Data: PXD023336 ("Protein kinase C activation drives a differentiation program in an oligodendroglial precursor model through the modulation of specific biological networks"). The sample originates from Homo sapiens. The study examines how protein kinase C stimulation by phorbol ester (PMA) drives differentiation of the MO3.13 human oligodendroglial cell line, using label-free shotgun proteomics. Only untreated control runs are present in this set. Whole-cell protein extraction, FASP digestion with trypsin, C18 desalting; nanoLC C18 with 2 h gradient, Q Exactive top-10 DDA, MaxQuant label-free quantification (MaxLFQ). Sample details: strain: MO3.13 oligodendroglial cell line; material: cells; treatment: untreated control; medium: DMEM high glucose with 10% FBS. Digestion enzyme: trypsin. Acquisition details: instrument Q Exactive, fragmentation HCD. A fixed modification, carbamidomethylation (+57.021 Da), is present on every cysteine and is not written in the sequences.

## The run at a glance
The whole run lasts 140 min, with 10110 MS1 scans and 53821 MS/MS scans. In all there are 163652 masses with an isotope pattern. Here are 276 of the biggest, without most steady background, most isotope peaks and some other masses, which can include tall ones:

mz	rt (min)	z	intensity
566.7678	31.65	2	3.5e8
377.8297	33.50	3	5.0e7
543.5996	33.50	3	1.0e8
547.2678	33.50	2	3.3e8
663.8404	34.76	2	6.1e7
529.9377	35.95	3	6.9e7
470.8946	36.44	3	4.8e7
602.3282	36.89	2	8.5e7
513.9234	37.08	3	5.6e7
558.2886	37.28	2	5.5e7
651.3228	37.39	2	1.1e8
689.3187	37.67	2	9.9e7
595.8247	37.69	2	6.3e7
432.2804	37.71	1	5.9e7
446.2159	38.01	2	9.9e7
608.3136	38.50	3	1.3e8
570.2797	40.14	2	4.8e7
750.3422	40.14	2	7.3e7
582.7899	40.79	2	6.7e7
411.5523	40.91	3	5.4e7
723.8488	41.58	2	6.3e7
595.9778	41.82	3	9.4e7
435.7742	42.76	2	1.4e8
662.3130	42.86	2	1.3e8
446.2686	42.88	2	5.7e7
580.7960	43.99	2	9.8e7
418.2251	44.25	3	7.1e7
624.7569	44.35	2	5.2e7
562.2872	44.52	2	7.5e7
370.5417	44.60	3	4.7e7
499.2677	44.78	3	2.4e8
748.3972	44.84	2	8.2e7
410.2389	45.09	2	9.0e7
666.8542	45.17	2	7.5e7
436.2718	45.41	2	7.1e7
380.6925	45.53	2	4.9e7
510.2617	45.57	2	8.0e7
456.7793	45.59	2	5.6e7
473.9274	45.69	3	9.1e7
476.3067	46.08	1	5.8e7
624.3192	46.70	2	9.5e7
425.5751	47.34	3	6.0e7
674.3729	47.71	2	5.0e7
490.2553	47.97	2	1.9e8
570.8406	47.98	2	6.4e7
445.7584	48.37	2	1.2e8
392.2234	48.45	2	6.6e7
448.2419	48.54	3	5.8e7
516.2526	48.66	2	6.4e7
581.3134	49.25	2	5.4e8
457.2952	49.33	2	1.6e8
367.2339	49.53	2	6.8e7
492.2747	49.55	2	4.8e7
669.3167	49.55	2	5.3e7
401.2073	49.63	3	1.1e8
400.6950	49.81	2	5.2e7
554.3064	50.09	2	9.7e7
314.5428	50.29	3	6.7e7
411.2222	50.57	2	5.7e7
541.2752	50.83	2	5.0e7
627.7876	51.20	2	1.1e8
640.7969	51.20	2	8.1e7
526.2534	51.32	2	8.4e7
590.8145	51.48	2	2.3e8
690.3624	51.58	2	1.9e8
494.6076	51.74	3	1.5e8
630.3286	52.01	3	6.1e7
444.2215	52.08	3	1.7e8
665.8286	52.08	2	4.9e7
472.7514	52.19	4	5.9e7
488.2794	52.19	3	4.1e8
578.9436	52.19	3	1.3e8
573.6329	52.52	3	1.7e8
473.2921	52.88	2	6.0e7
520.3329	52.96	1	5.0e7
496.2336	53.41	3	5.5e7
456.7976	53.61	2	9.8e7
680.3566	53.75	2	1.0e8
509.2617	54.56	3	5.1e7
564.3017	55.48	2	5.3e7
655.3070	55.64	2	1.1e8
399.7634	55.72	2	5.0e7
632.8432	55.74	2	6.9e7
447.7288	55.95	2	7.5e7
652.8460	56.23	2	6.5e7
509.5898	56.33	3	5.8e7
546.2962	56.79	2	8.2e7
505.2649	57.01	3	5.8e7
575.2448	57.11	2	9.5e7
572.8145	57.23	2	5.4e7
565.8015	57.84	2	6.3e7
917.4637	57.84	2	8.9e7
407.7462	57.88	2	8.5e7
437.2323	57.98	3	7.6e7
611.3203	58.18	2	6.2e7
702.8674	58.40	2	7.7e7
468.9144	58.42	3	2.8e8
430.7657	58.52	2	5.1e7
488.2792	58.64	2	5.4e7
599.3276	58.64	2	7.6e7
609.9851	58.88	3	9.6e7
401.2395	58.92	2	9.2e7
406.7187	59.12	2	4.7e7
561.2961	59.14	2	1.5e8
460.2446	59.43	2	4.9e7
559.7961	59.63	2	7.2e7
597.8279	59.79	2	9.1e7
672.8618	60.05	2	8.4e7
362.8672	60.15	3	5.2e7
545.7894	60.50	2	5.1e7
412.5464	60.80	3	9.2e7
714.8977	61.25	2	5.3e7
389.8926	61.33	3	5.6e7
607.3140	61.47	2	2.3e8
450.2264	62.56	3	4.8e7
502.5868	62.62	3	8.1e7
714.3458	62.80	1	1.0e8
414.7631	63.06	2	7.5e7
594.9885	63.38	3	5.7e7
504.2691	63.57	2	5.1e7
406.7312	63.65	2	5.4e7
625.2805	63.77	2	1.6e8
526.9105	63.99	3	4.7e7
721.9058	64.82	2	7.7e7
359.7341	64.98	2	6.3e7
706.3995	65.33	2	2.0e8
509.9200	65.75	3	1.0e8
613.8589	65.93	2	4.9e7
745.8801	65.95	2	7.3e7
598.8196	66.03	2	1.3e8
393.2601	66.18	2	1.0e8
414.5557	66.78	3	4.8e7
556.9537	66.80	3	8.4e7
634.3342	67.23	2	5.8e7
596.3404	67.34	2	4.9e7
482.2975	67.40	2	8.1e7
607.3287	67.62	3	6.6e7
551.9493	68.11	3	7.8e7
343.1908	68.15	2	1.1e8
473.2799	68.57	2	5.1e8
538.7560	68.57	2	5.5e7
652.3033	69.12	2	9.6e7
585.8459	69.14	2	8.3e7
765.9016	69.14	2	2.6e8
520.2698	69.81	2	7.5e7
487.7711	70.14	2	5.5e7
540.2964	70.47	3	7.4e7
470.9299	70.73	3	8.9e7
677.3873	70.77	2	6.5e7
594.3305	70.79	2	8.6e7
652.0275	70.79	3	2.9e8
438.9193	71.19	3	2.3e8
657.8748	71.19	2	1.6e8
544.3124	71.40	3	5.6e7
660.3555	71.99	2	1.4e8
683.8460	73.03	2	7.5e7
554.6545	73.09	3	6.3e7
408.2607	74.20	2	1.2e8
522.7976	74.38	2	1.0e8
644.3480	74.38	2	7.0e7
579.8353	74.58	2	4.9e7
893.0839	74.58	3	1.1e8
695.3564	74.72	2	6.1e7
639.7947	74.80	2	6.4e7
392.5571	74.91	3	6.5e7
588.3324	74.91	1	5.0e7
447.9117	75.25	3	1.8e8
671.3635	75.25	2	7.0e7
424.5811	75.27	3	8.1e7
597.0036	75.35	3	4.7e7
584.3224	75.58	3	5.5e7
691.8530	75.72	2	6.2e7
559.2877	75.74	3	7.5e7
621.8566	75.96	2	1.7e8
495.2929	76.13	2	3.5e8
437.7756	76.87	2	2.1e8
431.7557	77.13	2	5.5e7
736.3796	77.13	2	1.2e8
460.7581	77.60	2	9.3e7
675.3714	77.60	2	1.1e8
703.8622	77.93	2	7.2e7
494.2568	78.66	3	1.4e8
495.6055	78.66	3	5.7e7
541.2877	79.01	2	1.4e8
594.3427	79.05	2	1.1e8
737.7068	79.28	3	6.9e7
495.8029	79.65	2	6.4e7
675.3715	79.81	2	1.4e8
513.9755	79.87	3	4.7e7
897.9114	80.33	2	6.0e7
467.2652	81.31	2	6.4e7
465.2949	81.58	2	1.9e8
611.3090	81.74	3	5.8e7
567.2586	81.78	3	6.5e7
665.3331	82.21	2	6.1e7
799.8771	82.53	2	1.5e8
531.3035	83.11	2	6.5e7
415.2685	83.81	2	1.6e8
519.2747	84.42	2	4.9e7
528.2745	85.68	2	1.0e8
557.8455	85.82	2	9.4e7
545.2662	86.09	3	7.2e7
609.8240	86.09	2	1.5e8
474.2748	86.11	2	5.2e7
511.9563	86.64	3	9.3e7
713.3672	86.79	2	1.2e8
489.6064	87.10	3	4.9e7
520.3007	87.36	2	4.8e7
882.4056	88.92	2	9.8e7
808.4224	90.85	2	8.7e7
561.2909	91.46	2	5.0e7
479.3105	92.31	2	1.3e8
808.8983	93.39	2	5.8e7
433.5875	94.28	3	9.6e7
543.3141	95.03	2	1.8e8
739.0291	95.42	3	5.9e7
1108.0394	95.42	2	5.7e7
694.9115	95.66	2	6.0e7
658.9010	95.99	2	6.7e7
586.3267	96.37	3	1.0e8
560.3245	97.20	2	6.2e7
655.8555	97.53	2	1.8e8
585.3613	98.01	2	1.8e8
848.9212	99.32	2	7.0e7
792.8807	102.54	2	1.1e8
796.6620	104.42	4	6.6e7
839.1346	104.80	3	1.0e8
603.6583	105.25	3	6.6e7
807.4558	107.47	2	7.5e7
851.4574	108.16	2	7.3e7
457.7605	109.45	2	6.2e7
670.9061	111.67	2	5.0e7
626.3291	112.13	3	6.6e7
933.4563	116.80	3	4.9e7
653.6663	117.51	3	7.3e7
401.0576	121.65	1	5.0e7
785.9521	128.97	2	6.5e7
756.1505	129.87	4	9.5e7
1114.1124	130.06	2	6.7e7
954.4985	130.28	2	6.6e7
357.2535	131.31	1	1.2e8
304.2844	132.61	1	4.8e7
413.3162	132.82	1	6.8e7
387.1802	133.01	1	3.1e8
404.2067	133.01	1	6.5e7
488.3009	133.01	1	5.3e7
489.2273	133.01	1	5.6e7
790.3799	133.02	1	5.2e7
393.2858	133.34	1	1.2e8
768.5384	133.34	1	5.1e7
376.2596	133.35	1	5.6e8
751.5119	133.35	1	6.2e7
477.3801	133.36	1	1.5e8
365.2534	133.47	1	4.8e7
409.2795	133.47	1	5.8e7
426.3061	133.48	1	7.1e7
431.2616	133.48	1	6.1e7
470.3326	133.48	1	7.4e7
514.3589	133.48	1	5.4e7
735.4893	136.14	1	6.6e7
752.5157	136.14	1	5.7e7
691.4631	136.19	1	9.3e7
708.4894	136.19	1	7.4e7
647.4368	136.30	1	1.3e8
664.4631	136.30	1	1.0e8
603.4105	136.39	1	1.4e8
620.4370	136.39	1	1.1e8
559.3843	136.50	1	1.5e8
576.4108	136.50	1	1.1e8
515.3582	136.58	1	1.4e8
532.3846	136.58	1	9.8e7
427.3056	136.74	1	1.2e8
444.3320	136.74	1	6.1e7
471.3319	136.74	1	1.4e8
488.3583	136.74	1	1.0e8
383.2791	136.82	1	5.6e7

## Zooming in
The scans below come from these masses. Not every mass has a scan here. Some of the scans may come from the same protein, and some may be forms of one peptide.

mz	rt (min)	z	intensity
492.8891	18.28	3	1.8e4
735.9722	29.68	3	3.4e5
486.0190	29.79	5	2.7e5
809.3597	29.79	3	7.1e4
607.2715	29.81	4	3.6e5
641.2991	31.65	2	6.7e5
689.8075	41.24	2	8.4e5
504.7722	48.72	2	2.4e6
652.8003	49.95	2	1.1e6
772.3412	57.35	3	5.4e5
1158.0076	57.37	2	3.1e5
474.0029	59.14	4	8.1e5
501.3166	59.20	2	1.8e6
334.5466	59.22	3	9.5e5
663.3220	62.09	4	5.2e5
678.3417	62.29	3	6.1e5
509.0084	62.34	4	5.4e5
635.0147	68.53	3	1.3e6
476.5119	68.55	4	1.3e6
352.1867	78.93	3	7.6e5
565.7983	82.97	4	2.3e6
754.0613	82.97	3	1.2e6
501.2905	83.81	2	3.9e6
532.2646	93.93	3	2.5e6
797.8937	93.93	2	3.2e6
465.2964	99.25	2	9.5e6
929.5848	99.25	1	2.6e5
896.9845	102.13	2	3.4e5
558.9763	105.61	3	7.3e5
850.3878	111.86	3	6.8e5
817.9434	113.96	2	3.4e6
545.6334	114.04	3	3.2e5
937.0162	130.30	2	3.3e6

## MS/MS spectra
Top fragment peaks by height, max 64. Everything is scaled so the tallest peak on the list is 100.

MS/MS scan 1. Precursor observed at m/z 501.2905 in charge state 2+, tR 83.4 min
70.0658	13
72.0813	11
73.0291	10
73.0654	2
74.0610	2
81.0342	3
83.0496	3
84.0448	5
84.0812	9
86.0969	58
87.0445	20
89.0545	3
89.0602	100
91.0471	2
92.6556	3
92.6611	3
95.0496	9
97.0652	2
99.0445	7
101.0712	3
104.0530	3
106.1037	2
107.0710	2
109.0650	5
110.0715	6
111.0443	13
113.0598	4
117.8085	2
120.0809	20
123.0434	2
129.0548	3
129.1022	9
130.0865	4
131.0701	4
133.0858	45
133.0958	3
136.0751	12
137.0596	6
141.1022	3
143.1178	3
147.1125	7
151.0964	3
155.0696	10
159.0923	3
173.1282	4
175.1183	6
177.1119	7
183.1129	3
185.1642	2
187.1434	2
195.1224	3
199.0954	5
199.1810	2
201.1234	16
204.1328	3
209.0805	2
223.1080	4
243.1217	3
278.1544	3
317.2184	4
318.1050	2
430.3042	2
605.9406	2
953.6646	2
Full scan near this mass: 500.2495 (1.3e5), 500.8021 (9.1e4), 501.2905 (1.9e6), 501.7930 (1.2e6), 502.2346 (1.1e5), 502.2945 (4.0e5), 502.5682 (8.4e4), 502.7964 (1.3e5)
Fragment matches: y1 = 147.1125, y2 = 204.1328, y3 = 317.2184, b2 = 201.1234, y1-H2O = 129.1022, y1-NH3 = 130.0865, b2-H2O = 183.1129, a2 = 173.1282, immonium V = 72.0813, immonium K-NH3 = 84.0812, immonium L/I = 86.0969
Ranking:
1) LSRNDVIGK, probability 0.90
Protein: Synaptotagmin-7 (SYT7, O43581)

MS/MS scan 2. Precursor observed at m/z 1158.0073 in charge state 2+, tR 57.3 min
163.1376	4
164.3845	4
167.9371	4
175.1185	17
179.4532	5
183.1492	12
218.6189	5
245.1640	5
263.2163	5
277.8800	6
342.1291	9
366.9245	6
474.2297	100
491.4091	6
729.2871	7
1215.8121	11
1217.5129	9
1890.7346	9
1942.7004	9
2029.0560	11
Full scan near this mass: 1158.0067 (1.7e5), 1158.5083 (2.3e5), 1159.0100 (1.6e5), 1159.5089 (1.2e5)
Fragment matches: y1 = 175.1185, y4 = 474.2297, y11 = 1217.5129, y17 = 1890.7346, internal-PED = 342.1291
Ranking:
1) LTPLPEDNSMNVDQDGDPSDR, probability 0.60
Protein: DNA-dependent protein kinase catalytic subunit (PRKDC, P78527), if the peptide is right

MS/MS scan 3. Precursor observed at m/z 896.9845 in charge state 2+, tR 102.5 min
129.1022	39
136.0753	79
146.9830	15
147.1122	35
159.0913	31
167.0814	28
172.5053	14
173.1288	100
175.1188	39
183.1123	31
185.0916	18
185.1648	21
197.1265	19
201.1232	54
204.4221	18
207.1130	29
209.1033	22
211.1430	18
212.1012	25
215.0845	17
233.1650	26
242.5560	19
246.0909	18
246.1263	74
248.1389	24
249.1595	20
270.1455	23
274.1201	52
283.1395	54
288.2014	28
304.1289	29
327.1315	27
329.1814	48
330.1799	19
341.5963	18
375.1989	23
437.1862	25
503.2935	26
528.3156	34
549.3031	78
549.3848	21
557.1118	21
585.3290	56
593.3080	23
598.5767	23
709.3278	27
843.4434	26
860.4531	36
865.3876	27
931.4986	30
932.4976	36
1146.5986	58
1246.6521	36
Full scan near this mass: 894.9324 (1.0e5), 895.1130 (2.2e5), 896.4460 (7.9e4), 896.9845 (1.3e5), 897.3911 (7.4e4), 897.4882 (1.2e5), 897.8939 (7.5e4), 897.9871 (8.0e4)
Fragment matches: y1 = 175.1188, y2 = 288.2014, y5 = 585.3290, y7 = 860.4531, y8 = 931.4986, y10 = 1146.5986, b2 = 201.1232, y7-NH3 = 843.4434, b2-H2O = 183.1123, b3-H2O = 270.1455, a2 = 173.1288, y8 isotope = 932.4976
Ranking:
1) ISSFLVTNAQFPAEIR, probability 0.90
Protein: S-adenosyl-L-methionine-dependent tRNA 4-demethylwyosine synthase TYW1B (TYW1B, Q6NUM6) (or a close relative)

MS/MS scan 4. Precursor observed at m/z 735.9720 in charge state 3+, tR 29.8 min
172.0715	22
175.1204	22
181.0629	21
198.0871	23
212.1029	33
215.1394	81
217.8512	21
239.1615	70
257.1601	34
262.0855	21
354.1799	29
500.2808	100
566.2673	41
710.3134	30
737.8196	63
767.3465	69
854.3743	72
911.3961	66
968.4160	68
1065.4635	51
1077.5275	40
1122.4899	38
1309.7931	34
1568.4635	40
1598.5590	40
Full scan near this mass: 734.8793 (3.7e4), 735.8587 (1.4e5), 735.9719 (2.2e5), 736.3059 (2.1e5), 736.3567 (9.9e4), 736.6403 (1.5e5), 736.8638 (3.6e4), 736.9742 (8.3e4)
Fragment matches: y1 = 175.1204, y6 = 566.2673, y9 = 767.3465, y10 = 854.3743, y11 = 911.3961, y12 = 968.4160, y13 = 1065.4635, y14 = 1122.4899, b2 = 262.0855, b2-CH4SO = 198.0871, internal-GN = 172.0715, internal-GGP = 212.1029
Ranking:
1) NM(+15.99)GGPYGGGNYGPGGSGGSGGYGGR, probability 0.90
Protein: Heterogeneous nuclear ribonucleoproteins A2/B1 (HNRNPA2B1, P22626)

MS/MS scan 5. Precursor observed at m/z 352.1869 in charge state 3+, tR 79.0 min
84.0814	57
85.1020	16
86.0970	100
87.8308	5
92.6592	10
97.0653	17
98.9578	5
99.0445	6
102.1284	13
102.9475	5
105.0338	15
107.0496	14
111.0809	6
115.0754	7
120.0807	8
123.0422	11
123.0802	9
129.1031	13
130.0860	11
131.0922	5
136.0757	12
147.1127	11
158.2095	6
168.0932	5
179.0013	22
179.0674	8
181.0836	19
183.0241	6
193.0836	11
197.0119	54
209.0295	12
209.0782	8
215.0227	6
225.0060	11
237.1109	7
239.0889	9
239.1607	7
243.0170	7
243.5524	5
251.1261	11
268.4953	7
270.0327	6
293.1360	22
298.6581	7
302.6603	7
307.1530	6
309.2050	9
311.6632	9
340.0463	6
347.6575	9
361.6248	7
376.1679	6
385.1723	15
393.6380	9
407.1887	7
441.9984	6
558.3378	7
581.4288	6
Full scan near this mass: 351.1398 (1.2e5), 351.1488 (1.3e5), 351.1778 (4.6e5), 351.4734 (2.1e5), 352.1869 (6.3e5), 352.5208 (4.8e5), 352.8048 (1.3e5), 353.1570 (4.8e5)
Fragment matches: no assignments
Ranking: not identified

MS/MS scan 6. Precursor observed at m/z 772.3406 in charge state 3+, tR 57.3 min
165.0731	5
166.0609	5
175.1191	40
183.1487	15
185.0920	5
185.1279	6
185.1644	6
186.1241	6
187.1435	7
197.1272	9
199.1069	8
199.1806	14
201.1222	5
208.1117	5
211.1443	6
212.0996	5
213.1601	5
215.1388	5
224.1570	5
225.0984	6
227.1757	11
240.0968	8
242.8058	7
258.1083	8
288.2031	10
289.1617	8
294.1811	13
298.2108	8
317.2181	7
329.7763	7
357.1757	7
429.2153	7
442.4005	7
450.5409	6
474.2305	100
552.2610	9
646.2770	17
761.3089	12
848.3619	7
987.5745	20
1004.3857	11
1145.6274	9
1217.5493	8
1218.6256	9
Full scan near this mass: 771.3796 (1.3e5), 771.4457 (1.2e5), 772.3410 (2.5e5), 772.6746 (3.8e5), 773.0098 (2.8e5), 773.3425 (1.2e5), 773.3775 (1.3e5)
Fragment matches: y1 = 175.1191, y4 = 474.2305, y6 = 646.2770, y7 = 761.3089, y9 = 1004.3857, b2 = 215.1388, b2-H2O = 197.1272, b3-H2O = 294.1811, a2 = 187.1435, internal-PL-CO = 183.1487, internal-PS = 185.0920, internal-TP = 199.1069, internal-PL = 211.1443
Ranking:
1) LTPLPEDNSMNVDQDGDPSDR, probability 0.90
Protein: DNA-dependent protein kinase catalytic subunit (PRKDC, P78527)

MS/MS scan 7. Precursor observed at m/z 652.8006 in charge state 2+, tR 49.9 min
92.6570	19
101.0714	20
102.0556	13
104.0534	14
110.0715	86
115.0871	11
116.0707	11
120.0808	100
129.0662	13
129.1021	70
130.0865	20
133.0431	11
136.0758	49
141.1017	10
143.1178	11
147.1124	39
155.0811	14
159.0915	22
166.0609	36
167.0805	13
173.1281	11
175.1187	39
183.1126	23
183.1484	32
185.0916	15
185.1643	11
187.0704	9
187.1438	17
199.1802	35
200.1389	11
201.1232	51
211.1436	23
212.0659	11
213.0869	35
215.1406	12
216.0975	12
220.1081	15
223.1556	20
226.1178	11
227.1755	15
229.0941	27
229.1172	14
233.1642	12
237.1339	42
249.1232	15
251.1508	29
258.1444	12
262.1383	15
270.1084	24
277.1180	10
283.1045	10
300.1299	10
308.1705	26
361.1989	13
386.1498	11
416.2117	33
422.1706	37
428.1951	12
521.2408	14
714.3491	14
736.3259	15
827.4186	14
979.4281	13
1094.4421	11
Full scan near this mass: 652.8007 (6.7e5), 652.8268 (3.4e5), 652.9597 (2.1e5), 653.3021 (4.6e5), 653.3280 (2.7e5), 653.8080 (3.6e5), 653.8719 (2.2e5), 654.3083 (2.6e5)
Fragment matches: y1 = 147.1124, y2 = 262.1383, y3 = 422.1706, y4 = 521.2408, y6 = 736.3259, y8 = 979.4281, y9 = 1094.4421, b2 = 211.1436, y1-H2O = 129.1021, y1-NH3 = 130.0865, a2 = 183.1484, immonium Q = 101.0714, immonium C(cam) = 133.0431, immonium W = 159.0915
Ranking:
1) LPDGWSQVCDK, probability 0.99
Protein: Lysyl oxidase homolog 3 (LOXL3, P58215)

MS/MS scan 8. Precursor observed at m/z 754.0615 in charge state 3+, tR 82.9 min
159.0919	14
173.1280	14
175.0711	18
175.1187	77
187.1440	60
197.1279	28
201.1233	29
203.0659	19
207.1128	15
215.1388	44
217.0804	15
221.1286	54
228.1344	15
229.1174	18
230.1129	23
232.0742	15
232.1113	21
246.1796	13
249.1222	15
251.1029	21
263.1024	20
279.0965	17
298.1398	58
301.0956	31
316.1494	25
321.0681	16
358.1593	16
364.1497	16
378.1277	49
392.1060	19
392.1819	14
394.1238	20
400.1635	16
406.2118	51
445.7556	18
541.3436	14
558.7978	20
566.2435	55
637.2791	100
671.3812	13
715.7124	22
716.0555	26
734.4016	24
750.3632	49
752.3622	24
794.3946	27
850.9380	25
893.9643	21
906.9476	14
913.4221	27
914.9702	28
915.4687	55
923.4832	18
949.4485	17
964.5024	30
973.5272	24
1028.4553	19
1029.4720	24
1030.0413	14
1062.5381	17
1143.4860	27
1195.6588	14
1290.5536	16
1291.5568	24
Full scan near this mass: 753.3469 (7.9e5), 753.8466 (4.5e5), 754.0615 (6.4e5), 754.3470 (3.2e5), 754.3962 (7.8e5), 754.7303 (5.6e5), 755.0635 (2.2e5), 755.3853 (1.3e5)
Fragment matches: y1 = 175.1187, y6 = 734.4016, y7^2 = 445.7556, y9^2 = 558.7978, y15^2 = 923.4832, b2 = 203.0659, b3 = 316.1494, y13-NH3^2 = 794.3946, y14-NH3^2 = 850.9380, y15-NH3^2 = 914.9702, y16-NH3^2 = 964.5024, b3-H2O = 298.1398, a2 = 175.0711, y15-NH3^2 isotope = 915.4687
Ranking:
1) DSIVQLCTARPERPMAFLR, probability 0.90
Protein: cAMP-dependent protein kinase type I-alpha regulatory subunit (PRKAR1A, P10644)
Probably mixed in: ITFDDYIACCVK (2+, m/z 752.84): b2 = 215.1388, y2 = 246.1796, y3 = 406.2118, y4 = 566.2435, y5 = 637.2791, y6 = 750.3632, y7 = 913.4221, y8 = 1028.4553, y9 = 1143.4860, y10 = 1290.5536

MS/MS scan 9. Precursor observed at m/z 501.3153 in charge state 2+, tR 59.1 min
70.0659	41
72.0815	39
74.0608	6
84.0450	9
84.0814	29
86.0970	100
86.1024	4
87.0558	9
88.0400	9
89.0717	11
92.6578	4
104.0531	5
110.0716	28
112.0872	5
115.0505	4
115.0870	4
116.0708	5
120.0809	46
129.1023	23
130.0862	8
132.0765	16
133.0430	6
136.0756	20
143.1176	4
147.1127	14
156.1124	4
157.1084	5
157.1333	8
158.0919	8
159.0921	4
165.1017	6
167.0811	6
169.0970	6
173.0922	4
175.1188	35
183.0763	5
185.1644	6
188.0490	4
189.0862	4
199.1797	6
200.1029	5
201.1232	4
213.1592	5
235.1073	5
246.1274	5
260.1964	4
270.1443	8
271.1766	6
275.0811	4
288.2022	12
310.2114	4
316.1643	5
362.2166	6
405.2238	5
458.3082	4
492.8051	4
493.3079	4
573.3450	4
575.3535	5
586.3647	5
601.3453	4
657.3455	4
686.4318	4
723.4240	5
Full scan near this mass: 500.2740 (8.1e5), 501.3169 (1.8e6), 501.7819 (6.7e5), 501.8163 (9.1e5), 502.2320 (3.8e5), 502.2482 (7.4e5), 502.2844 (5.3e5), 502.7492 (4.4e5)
Fragment matches: y1 = 175.1188, y2 = 288.2022, b3 = 405.2238, b5 = 601.3453, y1-H2O = 157.1084, y1-NH3 = 158.0919, y2-NH3 = 271.1766, p-NH3^2 = 492.8051, internal-VL-CO = 185.1644, internal-VL = 213.1592, internal-PVL = 310.2114, immonium P = 70.0659, immonium V = 72.0815, immonium T = 74.0608, immonium L/I = 86.0970, immonium R-NH3 = 112.0872, immonium F = 120.0809, p-NH3^2 isotope = 493.3079
Ranking:
1) RTFPVLLR, probability 0.95
Protein: DNA-dependent protein kinase catalytic subunit (PRKDC, P78527)

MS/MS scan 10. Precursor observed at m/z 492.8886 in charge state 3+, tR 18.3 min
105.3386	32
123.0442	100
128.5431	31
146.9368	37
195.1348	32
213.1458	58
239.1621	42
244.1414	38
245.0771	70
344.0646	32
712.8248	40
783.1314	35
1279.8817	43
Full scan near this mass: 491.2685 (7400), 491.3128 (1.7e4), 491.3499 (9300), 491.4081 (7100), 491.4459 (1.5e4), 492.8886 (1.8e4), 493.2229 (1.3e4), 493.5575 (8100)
Fragment matches: no assignments
Ranking: no peptide assigned

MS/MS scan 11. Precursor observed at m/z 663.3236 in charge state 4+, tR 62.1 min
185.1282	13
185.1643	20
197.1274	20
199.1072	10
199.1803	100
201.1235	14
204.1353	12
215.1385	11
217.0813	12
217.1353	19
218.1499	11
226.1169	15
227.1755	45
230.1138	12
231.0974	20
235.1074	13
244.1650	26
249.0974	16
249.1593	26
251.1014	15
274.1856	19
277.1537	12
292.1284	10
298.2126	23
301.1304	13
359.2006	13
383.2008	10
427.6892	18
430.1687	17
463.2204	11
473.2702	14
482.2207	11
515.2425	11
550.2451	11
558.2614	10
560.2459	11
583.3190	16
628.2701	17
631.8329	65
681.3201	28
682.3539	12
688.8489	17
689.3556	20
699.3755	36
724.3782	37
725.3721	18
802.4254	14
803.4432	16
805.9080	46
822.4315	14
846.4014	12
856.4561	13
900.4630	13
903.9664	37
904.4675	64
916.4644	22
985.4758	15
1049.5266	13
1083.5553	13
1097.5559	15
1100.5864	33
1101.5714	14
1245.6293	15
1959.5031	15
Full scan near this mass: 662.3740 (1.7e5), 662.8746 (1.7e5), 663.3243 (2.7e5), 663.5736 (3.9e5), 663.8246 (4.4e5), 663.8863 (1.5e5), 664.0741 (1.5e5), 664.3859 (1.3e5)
Fragment matches: y6 = 699.3755, y10^2 = 631.8329, y11^2 = 688.8489, y12^2 = 724.3782, y13^2 = 805.9080, y15^2 = 903.9664, y3-NH3 = 383.2008, y6-NH3 = 682.3539, y10-NH3 = 1245.6293, internal-EYH = 430.1687, internal-PTEYH = 628.2701, y11^2 isotope = 689.3556, y15^2 isotope = 904.4675
Ranking:
1) SPTEYHEPVYANPFYRPTTPQR, probability 0.90
Protein: Palmdelphin (PALMD, Q9NP74)
Probably mixed in: IIAINSELTQPK (2+, m/z 663.89): b2 = 227.1755, y2 = 244.1650, b3 = 298.2126, y4 = 473.2702, y7 = 802.4254, y10 = 1100.5864

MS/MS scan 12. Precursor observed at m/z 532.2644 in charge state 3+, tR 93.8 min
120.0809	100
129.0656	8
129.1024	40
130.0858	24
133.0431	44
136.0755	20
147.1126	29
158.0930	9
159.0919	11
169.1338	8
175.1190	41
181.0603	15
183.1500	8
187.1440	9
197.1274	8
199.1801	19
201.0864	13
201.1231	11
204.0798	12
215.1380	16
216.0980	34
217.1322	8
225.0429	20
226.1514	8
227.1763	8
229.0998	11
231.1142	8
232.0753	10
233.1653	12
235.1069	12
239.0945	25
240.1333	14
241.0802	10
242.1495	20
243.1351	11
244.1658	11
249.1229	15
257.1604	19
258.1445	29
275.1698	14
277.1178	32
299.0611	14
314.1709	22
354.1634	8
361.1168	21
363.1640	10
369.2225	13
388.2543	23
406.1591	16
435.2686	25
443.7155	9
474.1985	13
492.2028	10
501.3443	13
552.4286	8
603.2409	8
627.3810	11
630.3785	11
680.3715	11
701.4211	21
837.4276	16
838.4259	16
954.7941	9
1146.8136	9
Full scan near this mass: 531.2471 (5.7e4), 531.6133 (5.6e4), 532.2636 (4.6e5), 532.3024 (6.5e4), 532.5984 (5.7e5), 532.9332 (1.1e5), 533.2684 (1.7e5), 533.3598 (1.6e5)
Fragment matches: y1 = 147.1126, y2 = 275.1698, y3 = 388.2543, y4 = 501.3443, y5 = 630.3785, y6 = 701.4211, b2 = 216.0980, b3 = 363.1640, b4 = 492.2028, y1-H2O = 129.1024, y1-NH3 = 130.0858, y2-H2O = 257.1604, y2-NH3 = 258.1445, b4-H2O = 474.1985, b5-H2O = 603.2409, internal-AEL = 314.1709, internal-CAE = 361.1168, internal-FEE = 406.1591, immonium F = 120.0809, immonium C(cam) = 133.0431
Ranking:
1) SQFEELCAELLQK, probability 0.99
Protein: Heat shock protein 105 kDa (HSPH1, Q92598)

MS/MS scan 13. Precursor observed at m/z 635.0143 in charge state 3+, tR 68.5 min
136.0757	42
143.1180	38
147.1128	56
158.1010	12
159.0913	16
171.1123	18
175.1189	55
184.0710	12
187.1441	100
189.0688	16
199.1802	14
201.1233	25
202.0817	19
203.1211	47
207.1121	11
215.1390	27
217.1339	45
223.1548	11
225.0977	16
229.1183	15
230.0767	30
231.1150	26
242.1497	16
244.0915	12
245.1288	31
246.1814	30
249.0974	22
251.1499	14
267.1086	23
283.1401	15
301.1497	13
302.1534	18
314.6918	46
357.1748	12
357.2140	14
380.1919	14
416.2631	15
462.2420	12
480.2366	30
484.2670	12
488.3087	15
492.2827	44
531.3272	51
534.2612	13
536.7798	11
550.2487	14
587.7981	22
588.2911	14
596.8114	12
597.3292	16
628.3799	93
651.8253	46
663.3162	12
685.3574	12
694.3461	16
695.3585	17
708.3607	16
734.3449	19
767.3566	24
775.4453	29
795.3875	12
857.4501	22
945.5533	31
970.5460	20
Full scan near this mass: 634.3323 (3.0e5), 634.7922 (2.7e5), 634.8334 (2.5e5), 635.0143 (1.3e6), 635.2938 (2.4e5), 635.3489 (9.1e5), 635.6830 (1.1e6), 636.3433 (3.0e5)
Fragment matches: y1 = 147.1128, y2 = 246.1814, y4 = 488.3087, b2 = 215.1390, b10^2 = 587.7981, b11^2 = 651.8253, b12^2 = 708.3607, y3-H2O = 357.2140, a2 = 187.1441, internal-DQL = 357.1748, internal-LEH = 380.1919
Ranking:
1) TLEHLQLSHDQLLEVK, probability 0.90
Protein: Hexokinase-2 (HK2, P52789)

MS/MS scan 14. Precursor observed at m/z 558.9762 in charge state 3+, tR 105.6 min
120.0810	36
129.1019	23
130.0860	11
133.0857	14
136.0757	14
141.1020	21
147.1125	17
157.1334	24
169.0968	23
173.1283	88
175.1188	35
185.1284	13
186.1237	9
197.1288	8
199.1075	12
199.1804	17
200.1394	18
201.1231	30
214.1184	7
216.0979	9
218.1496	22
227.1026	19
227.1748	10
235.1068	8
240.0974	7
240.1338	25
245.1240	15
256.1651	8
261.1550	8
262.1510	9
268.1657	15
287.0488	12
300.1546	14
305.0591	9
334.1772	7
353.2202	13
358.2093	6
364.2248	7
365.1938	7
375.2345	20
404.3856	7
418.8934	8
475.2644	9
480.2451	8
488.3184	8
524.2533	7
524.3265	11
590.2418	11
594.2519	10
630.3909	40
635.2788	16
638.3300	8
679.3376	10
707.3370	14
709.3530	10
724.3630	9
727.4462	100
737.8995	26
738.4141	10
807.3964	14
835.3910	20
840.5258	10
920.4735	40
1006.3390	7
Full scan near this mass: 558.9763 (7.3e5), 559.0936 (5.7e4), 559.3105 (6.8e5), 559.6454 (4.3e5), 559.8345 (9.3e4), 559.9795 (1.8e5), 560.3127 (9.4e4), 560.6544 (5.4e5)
Fragment matches: y1 = 175.1188, y2 = 262.1510, y3 = 375.2345, y4 = 488.3184, y6 = 630.3909, y7 = 727.4462, y7^2 = 364.2248, y8 = 840.5258, y13^2 = 737.8995, b2 = 201.1231, b5 = 594.2519, b6 = 707.3370, b7 = 835.3910, y2-NH3 = 245.1240, y3-NH3 = 358.2093, a2 = 173.1283, a6 = 679.3376, a7 = 807.3964, internal-PA-CO = 141.1020, internal-AL-CO = 157.1334, internal-PA = 169.0968, internal-AL = 185.1284, internal-LL-CO = 199.1804, internal-LL = 227.1748, internal-PAA = 240.1338, internal-AAL = 256.1651, internal-LPAA = 353.2202
Ranking:
1) SLEQNIQLPAALLSR with a sodium ion in place of a proton (+21.982 Da) (unlocalised), probability 0.90
Protein: DNA replication licensing factor MCM7 (MCM7, P33993)

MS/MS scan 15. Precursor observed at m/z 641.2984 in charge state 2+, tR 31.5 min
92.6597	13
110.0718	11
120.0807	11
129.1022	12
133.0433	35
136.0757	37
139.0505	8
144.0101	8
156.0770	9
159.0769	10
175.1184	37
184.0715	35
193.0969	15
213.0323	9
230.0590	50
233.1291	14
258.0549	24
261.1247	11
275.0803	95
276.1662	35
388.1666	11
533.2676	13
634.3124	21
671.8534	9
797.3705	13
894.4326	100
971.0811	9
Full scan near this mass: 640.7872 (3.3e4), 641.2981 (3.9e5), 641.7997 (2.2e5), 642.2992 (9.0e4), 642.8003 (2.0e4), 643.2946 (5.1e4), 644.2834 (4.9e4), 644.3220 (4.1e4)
Fragment matches: y1 = 175.1184, y2 = 276.1662, y5 = 533.2676, y6 = 634.3124, y7 = 797.3705, y8 = 894.4326, b2 = 275.0803, b3 = 388.1666, b2-NH3 = 258.0549, a1 = 133.0433, internal-TG = 159.0769, internal-PY-CO = 233.1291, internal-PY = 261.1247, immonium Y = 136.0757
Ranking:
1) CNLPYTGAETR, probability 0.99
Protein: Lysyl oxidase homolog 3 (LOXL3, P58215)

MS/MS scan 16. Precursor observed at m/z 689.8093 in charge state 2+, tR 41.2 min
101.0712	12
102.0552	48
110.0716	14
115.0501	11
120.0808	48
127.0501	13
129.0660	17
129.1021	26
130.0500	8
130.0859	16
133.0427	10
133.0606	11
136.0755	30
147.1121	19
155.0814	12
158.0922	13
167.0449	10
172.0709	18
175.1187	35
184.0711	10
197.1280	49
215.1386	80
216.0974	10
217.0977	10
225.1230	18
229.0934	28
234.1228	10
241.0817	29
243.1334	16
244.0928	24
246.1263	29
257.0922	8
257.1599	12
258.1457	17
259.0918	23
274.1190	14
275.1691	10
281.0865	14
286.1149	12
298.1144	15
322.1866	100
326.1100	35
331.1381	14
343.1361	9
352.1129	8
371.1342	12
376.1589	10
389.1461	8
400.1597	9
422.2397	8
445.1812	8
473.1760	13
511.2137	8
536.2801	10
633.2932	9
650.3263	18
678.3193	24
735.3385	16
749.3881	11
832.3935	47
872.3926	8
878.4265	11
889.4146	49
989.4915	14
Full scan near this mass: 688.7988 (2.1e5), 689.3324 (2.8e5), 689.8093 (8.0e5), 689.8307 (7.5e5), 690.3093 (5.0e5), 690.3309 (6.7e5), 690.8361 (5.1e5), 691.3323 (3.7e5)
Fragment matches: y1 = 175.1187, y2 = 322.1866, y6 = 678.3193, y7 = 735.3385, y8 = 832.3935, y9 = 889.4146, b2 = 115.0501, b3 = 172.0709, b4 = 229.0934, b5 = 343.1361, y1-NH3 = 158.0922, y9-NH3 = 872.3926, b5-NH3 = 326.1100, b6-NH3 = 473.1760, internal-GGGN = 286.1149, internal-GGNF = 376.1589, internal-PGPGSN(+0.98) = 511.2137, immonium F = 120.0808
Ranking:
1) GGGGNFGPGPGSN(+0.98)FR, probability 0.98
Protein: Heterogeneous nuclear ribonucleoproteins A2/B1 (HNRNPA2B1, P22626)

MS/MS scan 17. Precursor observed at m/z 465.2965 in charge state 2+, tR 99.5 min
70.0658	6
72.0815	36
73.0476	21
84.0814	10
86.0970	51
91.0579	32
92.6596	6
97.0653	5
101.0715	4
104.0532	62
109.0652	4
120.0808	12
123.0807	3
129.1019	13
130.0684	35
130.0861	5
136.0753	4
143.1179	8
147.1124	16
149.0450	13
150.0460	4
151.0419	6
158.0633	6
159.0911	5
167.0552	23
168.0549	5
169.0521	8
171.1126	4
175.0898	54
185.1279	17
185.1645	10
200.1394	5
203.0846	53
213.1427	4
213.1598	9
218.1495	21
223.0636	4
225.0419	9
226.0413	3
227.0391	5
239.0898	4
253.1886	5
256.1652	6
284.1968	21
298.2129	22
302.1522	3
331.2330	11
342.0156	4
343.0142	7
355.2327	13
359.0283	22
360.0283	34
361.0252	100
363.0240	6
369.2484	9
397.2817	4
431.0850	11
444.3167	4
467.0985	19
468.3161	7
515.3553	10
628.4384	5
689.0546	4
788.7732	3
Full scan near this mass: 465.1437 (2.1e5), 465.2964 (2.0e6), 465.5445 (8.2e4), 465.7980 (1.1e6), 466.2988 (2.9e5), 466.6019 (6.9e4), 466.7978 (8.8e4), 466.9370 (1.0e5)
Fragment matches: y1 = 147.1124, y2 = 218.1495, y3 = 331.2330, y4 = 444.3167, y5 = 515.3553, y6 = 628.4384, b2 = 203.0846, b3 = 302.1522, y1-H2O = 129.1019, y1-NH3 = 130.0861, y2-H2O = 200.1394, a2 = 175.0898, internal-AVL = 284.1968, internal-LAL = 298.2129, internal-AVLA = 355.2327, internal-ALLA = 369.2484, internal-VLAL = 397.2817, immonium V = 72.0815, immonium K-NH3 = 84.0814, immonium L/I = 86.0970, immonium M = 104.0532
Ranking:
1) MAVLALLAK, probability 0.99
Protein: DNA-dependent protein kinase catalytic subunit (PRKDC, P78527)

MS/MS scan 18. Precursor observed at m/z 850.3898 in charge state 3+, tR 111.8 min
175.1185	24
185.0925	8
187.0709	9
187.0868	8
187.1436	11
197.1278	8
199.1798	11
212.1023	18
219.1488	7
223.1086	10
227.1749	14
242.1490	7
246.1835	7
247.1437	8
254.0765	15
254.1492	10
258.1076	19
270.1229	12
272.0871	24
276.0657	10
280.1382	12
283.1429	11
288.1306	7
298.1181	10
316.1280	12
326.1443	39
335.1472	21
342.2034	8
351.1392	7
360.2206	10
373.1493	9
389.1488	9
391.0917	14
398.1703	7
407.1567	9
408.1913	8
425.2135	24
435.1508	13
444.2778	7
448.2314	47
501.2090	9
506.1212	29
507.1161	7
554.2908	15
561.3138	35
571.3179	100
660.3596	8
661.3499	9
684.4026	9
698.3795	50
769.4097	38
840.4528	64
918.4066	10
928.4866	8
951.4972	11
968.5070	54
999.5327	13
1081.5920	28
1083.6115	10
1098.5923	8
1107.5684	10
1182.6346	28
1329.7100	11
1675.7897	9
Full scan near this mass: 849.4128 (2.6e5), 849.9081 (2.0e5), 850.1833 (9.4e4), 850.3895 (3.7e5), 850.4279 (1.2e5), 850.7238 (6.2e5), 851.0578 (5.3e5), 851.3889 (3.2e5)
Fragment matches: y1 = 175.1185, y2 = 335.1472, y3 = 448.2314, y4 = 561.3138, y5 = 698.3795, y6 = 769.4097, y7 = 840.4528, y8 = 968.5070, y9 = 1081.5920, y10 = 1182.6346, y11 = 1329.7100, b3 = 258.1076, b5 = 501.2090, internal-AAH = 280.1382, internal-GEW = 373.1493, internal-ICD = 389.1488, internal-CDD = 391.0917, internal-CDDD = 506.1212
Ranking:
1) AGEWGTICDDDFTLQAAHILCR, probability 0.99
Protein: Lysyl oxidase homolog 3 (LOXL3, P58215)

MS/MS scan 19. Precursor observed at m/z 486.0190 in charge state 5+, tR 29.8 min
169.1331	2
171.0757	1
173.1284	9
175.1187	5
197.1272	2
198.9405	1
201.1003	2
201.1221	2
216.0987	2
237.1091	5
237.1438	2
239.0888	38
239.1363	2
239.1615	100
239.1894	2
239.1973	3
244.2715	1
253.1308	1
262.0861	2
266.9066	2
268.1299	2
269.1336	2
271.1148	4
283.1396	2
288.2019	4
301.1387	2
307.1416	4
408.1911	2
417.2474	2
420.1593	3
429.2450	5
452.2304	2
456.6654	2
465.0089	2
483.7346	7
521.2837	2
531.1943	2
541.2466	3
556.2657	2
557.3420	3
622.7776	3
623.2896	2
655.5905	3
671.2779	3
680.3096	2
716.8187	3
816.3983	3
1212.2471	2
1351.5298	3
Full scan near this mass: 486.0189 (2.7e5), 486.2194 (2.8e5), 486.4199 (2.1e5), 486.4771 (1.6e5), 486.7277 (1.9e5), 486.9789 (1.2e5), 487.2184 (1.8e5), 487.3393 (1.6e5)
Fragment matches: y2 = 307.1416, y3 = 408.1911, y4 = 521.2837, y7 = 816.3983, b2 = 262.0861, b4 = 420.1593, y12-NH3^2 = 716.8187, b5-H2O = 531.1943
Ranking:
1) CTGTELSLDQCAHHGTHITCK, probability 0.90
Protein: Lysyl oxidase homolog 3 (LOXL3, P58215)

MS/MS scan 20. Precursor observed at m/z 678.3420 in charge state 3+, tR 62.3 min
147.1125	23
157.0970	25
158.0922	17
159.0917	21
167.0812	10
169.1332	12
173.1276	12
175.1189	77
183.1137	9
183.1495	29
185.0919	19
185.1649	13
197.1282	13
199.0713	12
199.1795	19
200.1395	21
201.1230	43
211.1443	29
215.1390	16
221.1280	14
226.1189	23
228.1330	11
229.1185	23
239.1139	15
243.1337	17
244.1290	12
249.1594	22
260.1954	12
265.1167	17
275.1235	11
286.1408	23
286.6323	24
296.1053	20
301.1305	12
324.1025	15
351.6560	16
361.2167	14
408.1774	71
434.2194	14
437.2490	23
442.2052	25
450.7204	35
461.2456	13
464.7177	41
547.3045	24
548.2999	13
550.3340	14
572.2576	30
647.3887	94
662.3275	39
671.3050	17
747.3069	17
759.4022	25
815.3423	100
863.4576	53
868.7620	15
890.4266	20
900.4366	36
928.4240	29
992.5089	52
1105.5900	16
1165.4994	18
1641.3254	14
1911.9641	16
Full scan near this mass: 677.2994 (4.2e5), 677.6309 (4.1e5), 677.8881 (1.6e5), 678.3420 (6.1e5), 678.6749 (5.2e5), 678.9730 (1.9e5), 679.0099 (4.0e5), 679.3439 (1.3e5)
Fragment matches: y1 = 175.1189, y3 = 437.2490, y4 = 550.3340, y5 = 647.3887, y7 = 863.4576, y8 = 992.5089, y9 = 1105.5900, b3^2 = 229.1185, b4 = 572.2576, b4^2 = 286.6323, b6 = 815.3423, b6^2 = 408.1774, b7 = 928.4240, b7^2 = 464.7177, y1-NH3 = 158.0922, y6-NH3 = 759.4022, a7 = 900.4366, internal-PI-CO = 183.1495, internal-NI-CO = 200.1395, internal-PI = 211.1443, internal-LE-CO = 215.1390, internal-NI = 228.1330, internal-LE = 243.1337
Ranking:
1) YRHDENILESEPIVYR, probability 0.99
Protein: Enhancer of mRNA-decapping protein 3 (EDC3, Q96F86)
Probably mixed in: SPCYIDKDCDLDIVCR (3+, m/z 676.97): b2 = 185.0919, y3 = 434.2194, y4 = 547.3045, y5 = 662.3275, y9 = 1165.4994

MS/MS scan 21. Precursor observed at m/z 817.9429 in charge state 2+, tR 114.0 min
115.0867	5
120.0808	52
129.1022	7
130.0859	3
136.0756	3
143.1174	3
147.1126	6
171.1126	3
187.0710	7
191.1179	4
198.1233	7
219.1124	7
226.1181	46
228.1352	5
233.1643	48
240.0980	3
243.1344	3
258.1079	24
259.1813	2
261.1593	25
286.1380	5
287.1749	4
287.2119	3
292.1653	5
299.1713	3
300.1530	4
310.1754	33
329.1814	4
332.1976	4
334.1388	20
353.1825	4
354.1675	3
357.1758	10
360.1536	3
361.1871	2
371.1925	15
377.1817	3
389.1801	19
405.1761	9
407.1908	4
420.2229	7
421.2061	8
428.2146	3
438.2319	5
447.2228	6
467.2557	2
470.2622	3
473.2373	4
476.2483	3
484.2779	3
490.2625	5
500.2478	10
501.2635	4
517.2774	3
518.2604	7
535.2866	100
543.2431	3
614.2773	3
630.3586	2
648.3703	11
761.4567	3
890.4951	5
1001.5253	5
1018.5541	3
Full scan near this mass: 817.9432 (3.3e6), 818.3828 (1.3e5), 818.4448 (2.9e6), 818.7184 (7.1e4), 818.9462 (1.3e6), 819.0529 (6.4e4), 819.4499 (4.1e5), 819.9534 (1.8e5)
Fragment matches: y1 = 147.1126, y2 = 310.1754, y3 = 438.2319, y4 = 535.2866, y5 = 648.3703, y6 = 761.4567, y7 = 890.4951, y8 = 1018.5541, b2 = 261.1593, b3 = 332.1976, b4 = 447.2228, b5 = 518.2604, y1-H2O = 129.1022, y1-NH3 = 130.0859, y2-H2O = 292.1653, y3-H2O = 420.2229, y3-NH3 = 421.2061, y4-H2O = 517.2774, y8-NH3 = 1001.5253, y8-NH3^2 = 501.2635, b5-H2O = 500.2478, a2 = 233.1643, a5 = 490.2625, internal-AV-CO = 143.1174, internal-AV = 171.1126, internal-AD = 187.0710, internal-FA-CO = 191.1179, internal-PQ-CO = 198.1233, internal-FA = 219.1124, internal-PQ = 226.1181, internal-VQ = 228.1352, internal-QE-H2O = 240.0980, internal-EL = 243.1344, internal-QE = 258.1079, internal-DAV = 286.1380, internal-AVQ = 299.1713, internal-FAD = 334.1388, internal-QEL-H2O = 353.1825, internal-VQE = 357.1758, internal-QEL = 371.1925, internal-PQY = 389.1801, internal-FADA = 405.1761, internal-AVQE = 428.2146, internal-VQEL = 470.2622, internal-QELL = 484.2779, immonium F = 120.0808, immonium Y = 136.0756
Ranking:
1) LFADAVQELLPQYK, probability 0.99
Protein: DNA replication licensing factor MCM7 (MCM7, P33993)

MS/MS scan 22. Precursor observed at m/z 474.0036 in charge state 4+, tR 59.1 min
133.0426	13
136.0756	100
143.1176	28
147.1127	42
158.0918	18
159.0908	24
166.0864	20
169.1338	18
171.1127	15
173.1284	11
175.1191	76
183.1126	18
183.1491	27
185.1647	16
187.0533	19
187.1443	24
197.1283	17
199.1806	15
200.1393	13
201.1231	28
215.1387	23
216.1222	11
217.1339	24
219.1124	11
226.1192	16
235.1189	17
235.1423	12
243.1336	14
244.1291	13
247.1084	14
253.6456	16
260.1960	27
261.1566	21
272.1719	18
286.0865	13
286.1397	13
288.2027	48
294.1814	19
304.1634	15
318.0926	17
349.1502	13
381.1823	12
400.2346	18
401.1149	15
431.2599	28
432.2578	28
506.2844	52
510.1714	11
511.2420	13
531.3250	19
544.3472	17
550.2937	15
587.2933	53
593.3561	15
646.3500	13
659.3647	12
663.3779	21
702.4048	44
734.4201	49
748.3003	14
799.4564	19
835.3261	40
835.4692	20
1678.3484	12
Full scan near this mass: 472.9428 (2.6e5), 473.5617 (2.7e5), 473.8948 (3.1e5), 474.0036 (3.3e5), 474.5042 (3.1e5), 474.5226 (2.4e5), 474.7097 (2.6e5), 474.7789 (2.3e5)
Fragment matches: y1 = 175.1191, y2 = 272.1719, y4 = 506.2844, y4^2 = 253.6456, y6 = 702.4048, y7 = 799.4564, y7^2 = 400.2346, y1-NH3 = 158.0918, b11-H2O^2 = 587.2933, internal-PPV = 294.1814
Ranking:
1) GNNFNHISPIPPVPHPR, probability 0.90
Protein: Palmdelphin (PALMD, Q9NP74)

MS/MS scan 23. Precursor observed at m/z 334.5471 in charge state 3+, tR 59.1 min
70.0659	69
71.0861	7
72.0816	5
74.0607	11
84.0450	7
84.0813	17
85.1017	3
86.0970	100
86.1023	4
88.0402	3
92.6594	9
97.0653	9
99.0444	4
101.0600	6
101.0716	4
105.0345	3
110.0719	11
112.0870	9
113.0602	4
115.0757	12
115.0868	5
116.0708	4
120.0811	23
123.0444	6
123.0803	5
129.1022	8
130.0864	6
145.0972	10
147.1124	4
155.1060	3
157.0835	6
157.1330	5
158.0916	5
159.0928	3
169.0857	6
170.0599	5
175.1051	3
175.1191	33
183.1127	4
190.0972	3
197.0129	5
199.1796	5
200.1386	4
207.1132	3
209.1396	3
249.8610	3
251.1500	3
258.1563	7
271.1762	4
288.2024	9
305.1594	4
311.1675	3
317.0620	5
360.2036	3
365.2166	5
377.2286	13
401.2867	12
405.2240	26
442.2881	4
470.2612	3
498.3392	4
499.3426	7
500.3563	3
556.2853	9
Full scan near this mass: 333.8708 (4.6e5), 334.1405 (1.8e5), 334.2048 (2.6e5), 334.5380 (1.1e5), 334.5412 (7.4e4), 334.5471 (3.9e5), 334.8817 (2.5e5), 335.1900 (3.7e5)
The same neutral mass as scan 9, in a different charge state and at about the same time. The peaks in common include scan 9's b3, y1 and y2.
Fragment matches: y1 = 175.1191, y2 = 288.2024, y3 = 401.2867, y4 = 500.3563, b2 = 258.1563, b3 = 405.2240, y1-NH3 = 158.0916, y2-NH3 = 271.1762, a3 = 377.2286, immonium P = 70.0659, immonium V = 72.0816, immonium T = 74.0607, immonium L/I = 86.0970, immonium R-NH3 = 112.0870, immonium F = 120.0811
Ranking:
1) RTFPVLLR, probability 0.99
Protein: DNA-dependent protein kinase catalytic subunit (PRKDC, P78527)

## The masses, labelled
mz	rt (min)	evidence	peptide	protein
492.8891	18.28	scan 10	no label	-
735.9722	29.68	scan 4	NM(+15.99)GGPYGGGNYGPGGSGGSGGYGGR	HNRNPA2B1
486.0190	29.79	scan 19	CTGTELSLDQCAHHGTHITCK	LOXL3
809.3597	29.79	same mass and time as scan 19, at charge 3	CTGTELSLDQCAHHGTHITCK	LOXL3
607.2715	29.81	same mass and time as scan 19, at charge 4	CTGTELSLDQCAHHGTHITCK	LOXL3
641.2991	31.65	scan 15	CNLPYTGAETR	LOXL3
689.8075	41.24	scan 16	GGGGNFGPGPGSN(+0.98)FR	HNRNPA2B1
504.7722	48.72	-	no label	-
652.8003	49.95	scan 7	LPDGWSQVCDK	LOXL3
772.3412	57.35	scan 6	LTPLPEDNSMNVDQDGDPSDR	PRKDC
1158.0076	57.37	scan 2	LTPLPEDNSMNVDQDGDPSDR (uncertain)	PRKDC, if the peptide is right
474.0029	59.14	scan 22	GNNFNHISPIPPVPHPR	PALMD
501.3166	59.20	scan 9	RTFPVLLR	PRKDC
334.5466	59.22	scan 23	RTFPVLLR	PRKDC
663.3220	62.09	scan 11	SPTEYHEPVYANPFYRPTTPQR	PALMD
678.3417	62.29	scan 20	YRHDENILESEPIVYR	EDC3
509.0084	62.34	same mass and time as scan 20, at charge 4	YRHDENILESEPIVYR	EDC3
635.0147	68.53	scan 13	TLEHLQLSHDQLLEVK	HK2
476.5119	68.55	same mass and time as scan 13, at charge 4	TLEHLQLSHDQLLEVK	HK2
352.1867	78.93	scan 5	no label	-
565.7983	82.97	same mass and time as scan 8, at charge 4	DSIVQLCTARPERPMAFLR	PRKAR1A
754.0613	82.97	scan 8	DSIVQLCTARPERPMAFLR	PRKAR1A
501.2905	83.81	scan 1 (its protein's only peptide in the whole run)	LSRNDVIGK	SYT7 (rests on one peptide)
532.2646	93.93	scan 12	SQFEELCAELLQK	HSPH1
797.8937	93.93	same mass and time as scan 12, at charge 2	SQFEELCAELLQK	HSPH1
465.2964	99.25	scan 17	MAVLALLAK	PRKDC
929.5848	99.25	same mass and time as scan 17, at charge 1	MAVLALLAK	PRKDC
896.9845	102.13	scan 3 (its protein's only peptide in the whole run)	ISSFLVTNAQFPAEIR	TYW1B (or a close relative) (rests on one peptide)
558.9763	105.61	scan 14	SLEQNIQLPAALLSR with a sodium ion in place of a proton (+21.982 Da); the site is not settled	MCM7
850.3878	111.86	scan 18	AGEWGTICDDDFTLQAAHILCR	LOXL3
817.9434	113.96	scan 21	LFADAVQELLPQYK	MCM7
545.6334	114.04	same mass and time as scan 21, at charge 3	LFADAVQELLPQYK	MCM7
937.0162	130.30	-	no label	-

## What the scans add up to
- Scans 4 and 16: 2 peptides of Heterogeneous nuclear ribonucleoproteins A2/B1 (HNRNPA2B1, P22626). These scans cover residues 214-228 and 326-350 of its 353 residues.
- Scans 6, 9, 17 and 23: 3 peptides of DNA-dependent protein kinase catalytic subunit (PRKDC, P78527). These scans cover residues 964-971, 1643-1651 and 3197-3217 of its 4128 residues. Scan 2 may belong here too.
- Scans 7, 15, 18 and 19: 4 peptides of Lysyl oxidase homolog 3 (LOXL3, P58215). These scans cover residues 63-84, 193-203, 406-416 and 492-512 of its 753 residues.
- Scans 11 and 22: 2 peptides of Palmdelphin (PALMD, Q9NP74). These scans cover residues 253-274 and 314-330 of its 551 residues.
- Scans 14 and 21: 2 peptides of DNA replication licensing factor MCM7 (MCM7, P33993). These scans cover residues 76-89 and 500-514 of its 719 residues.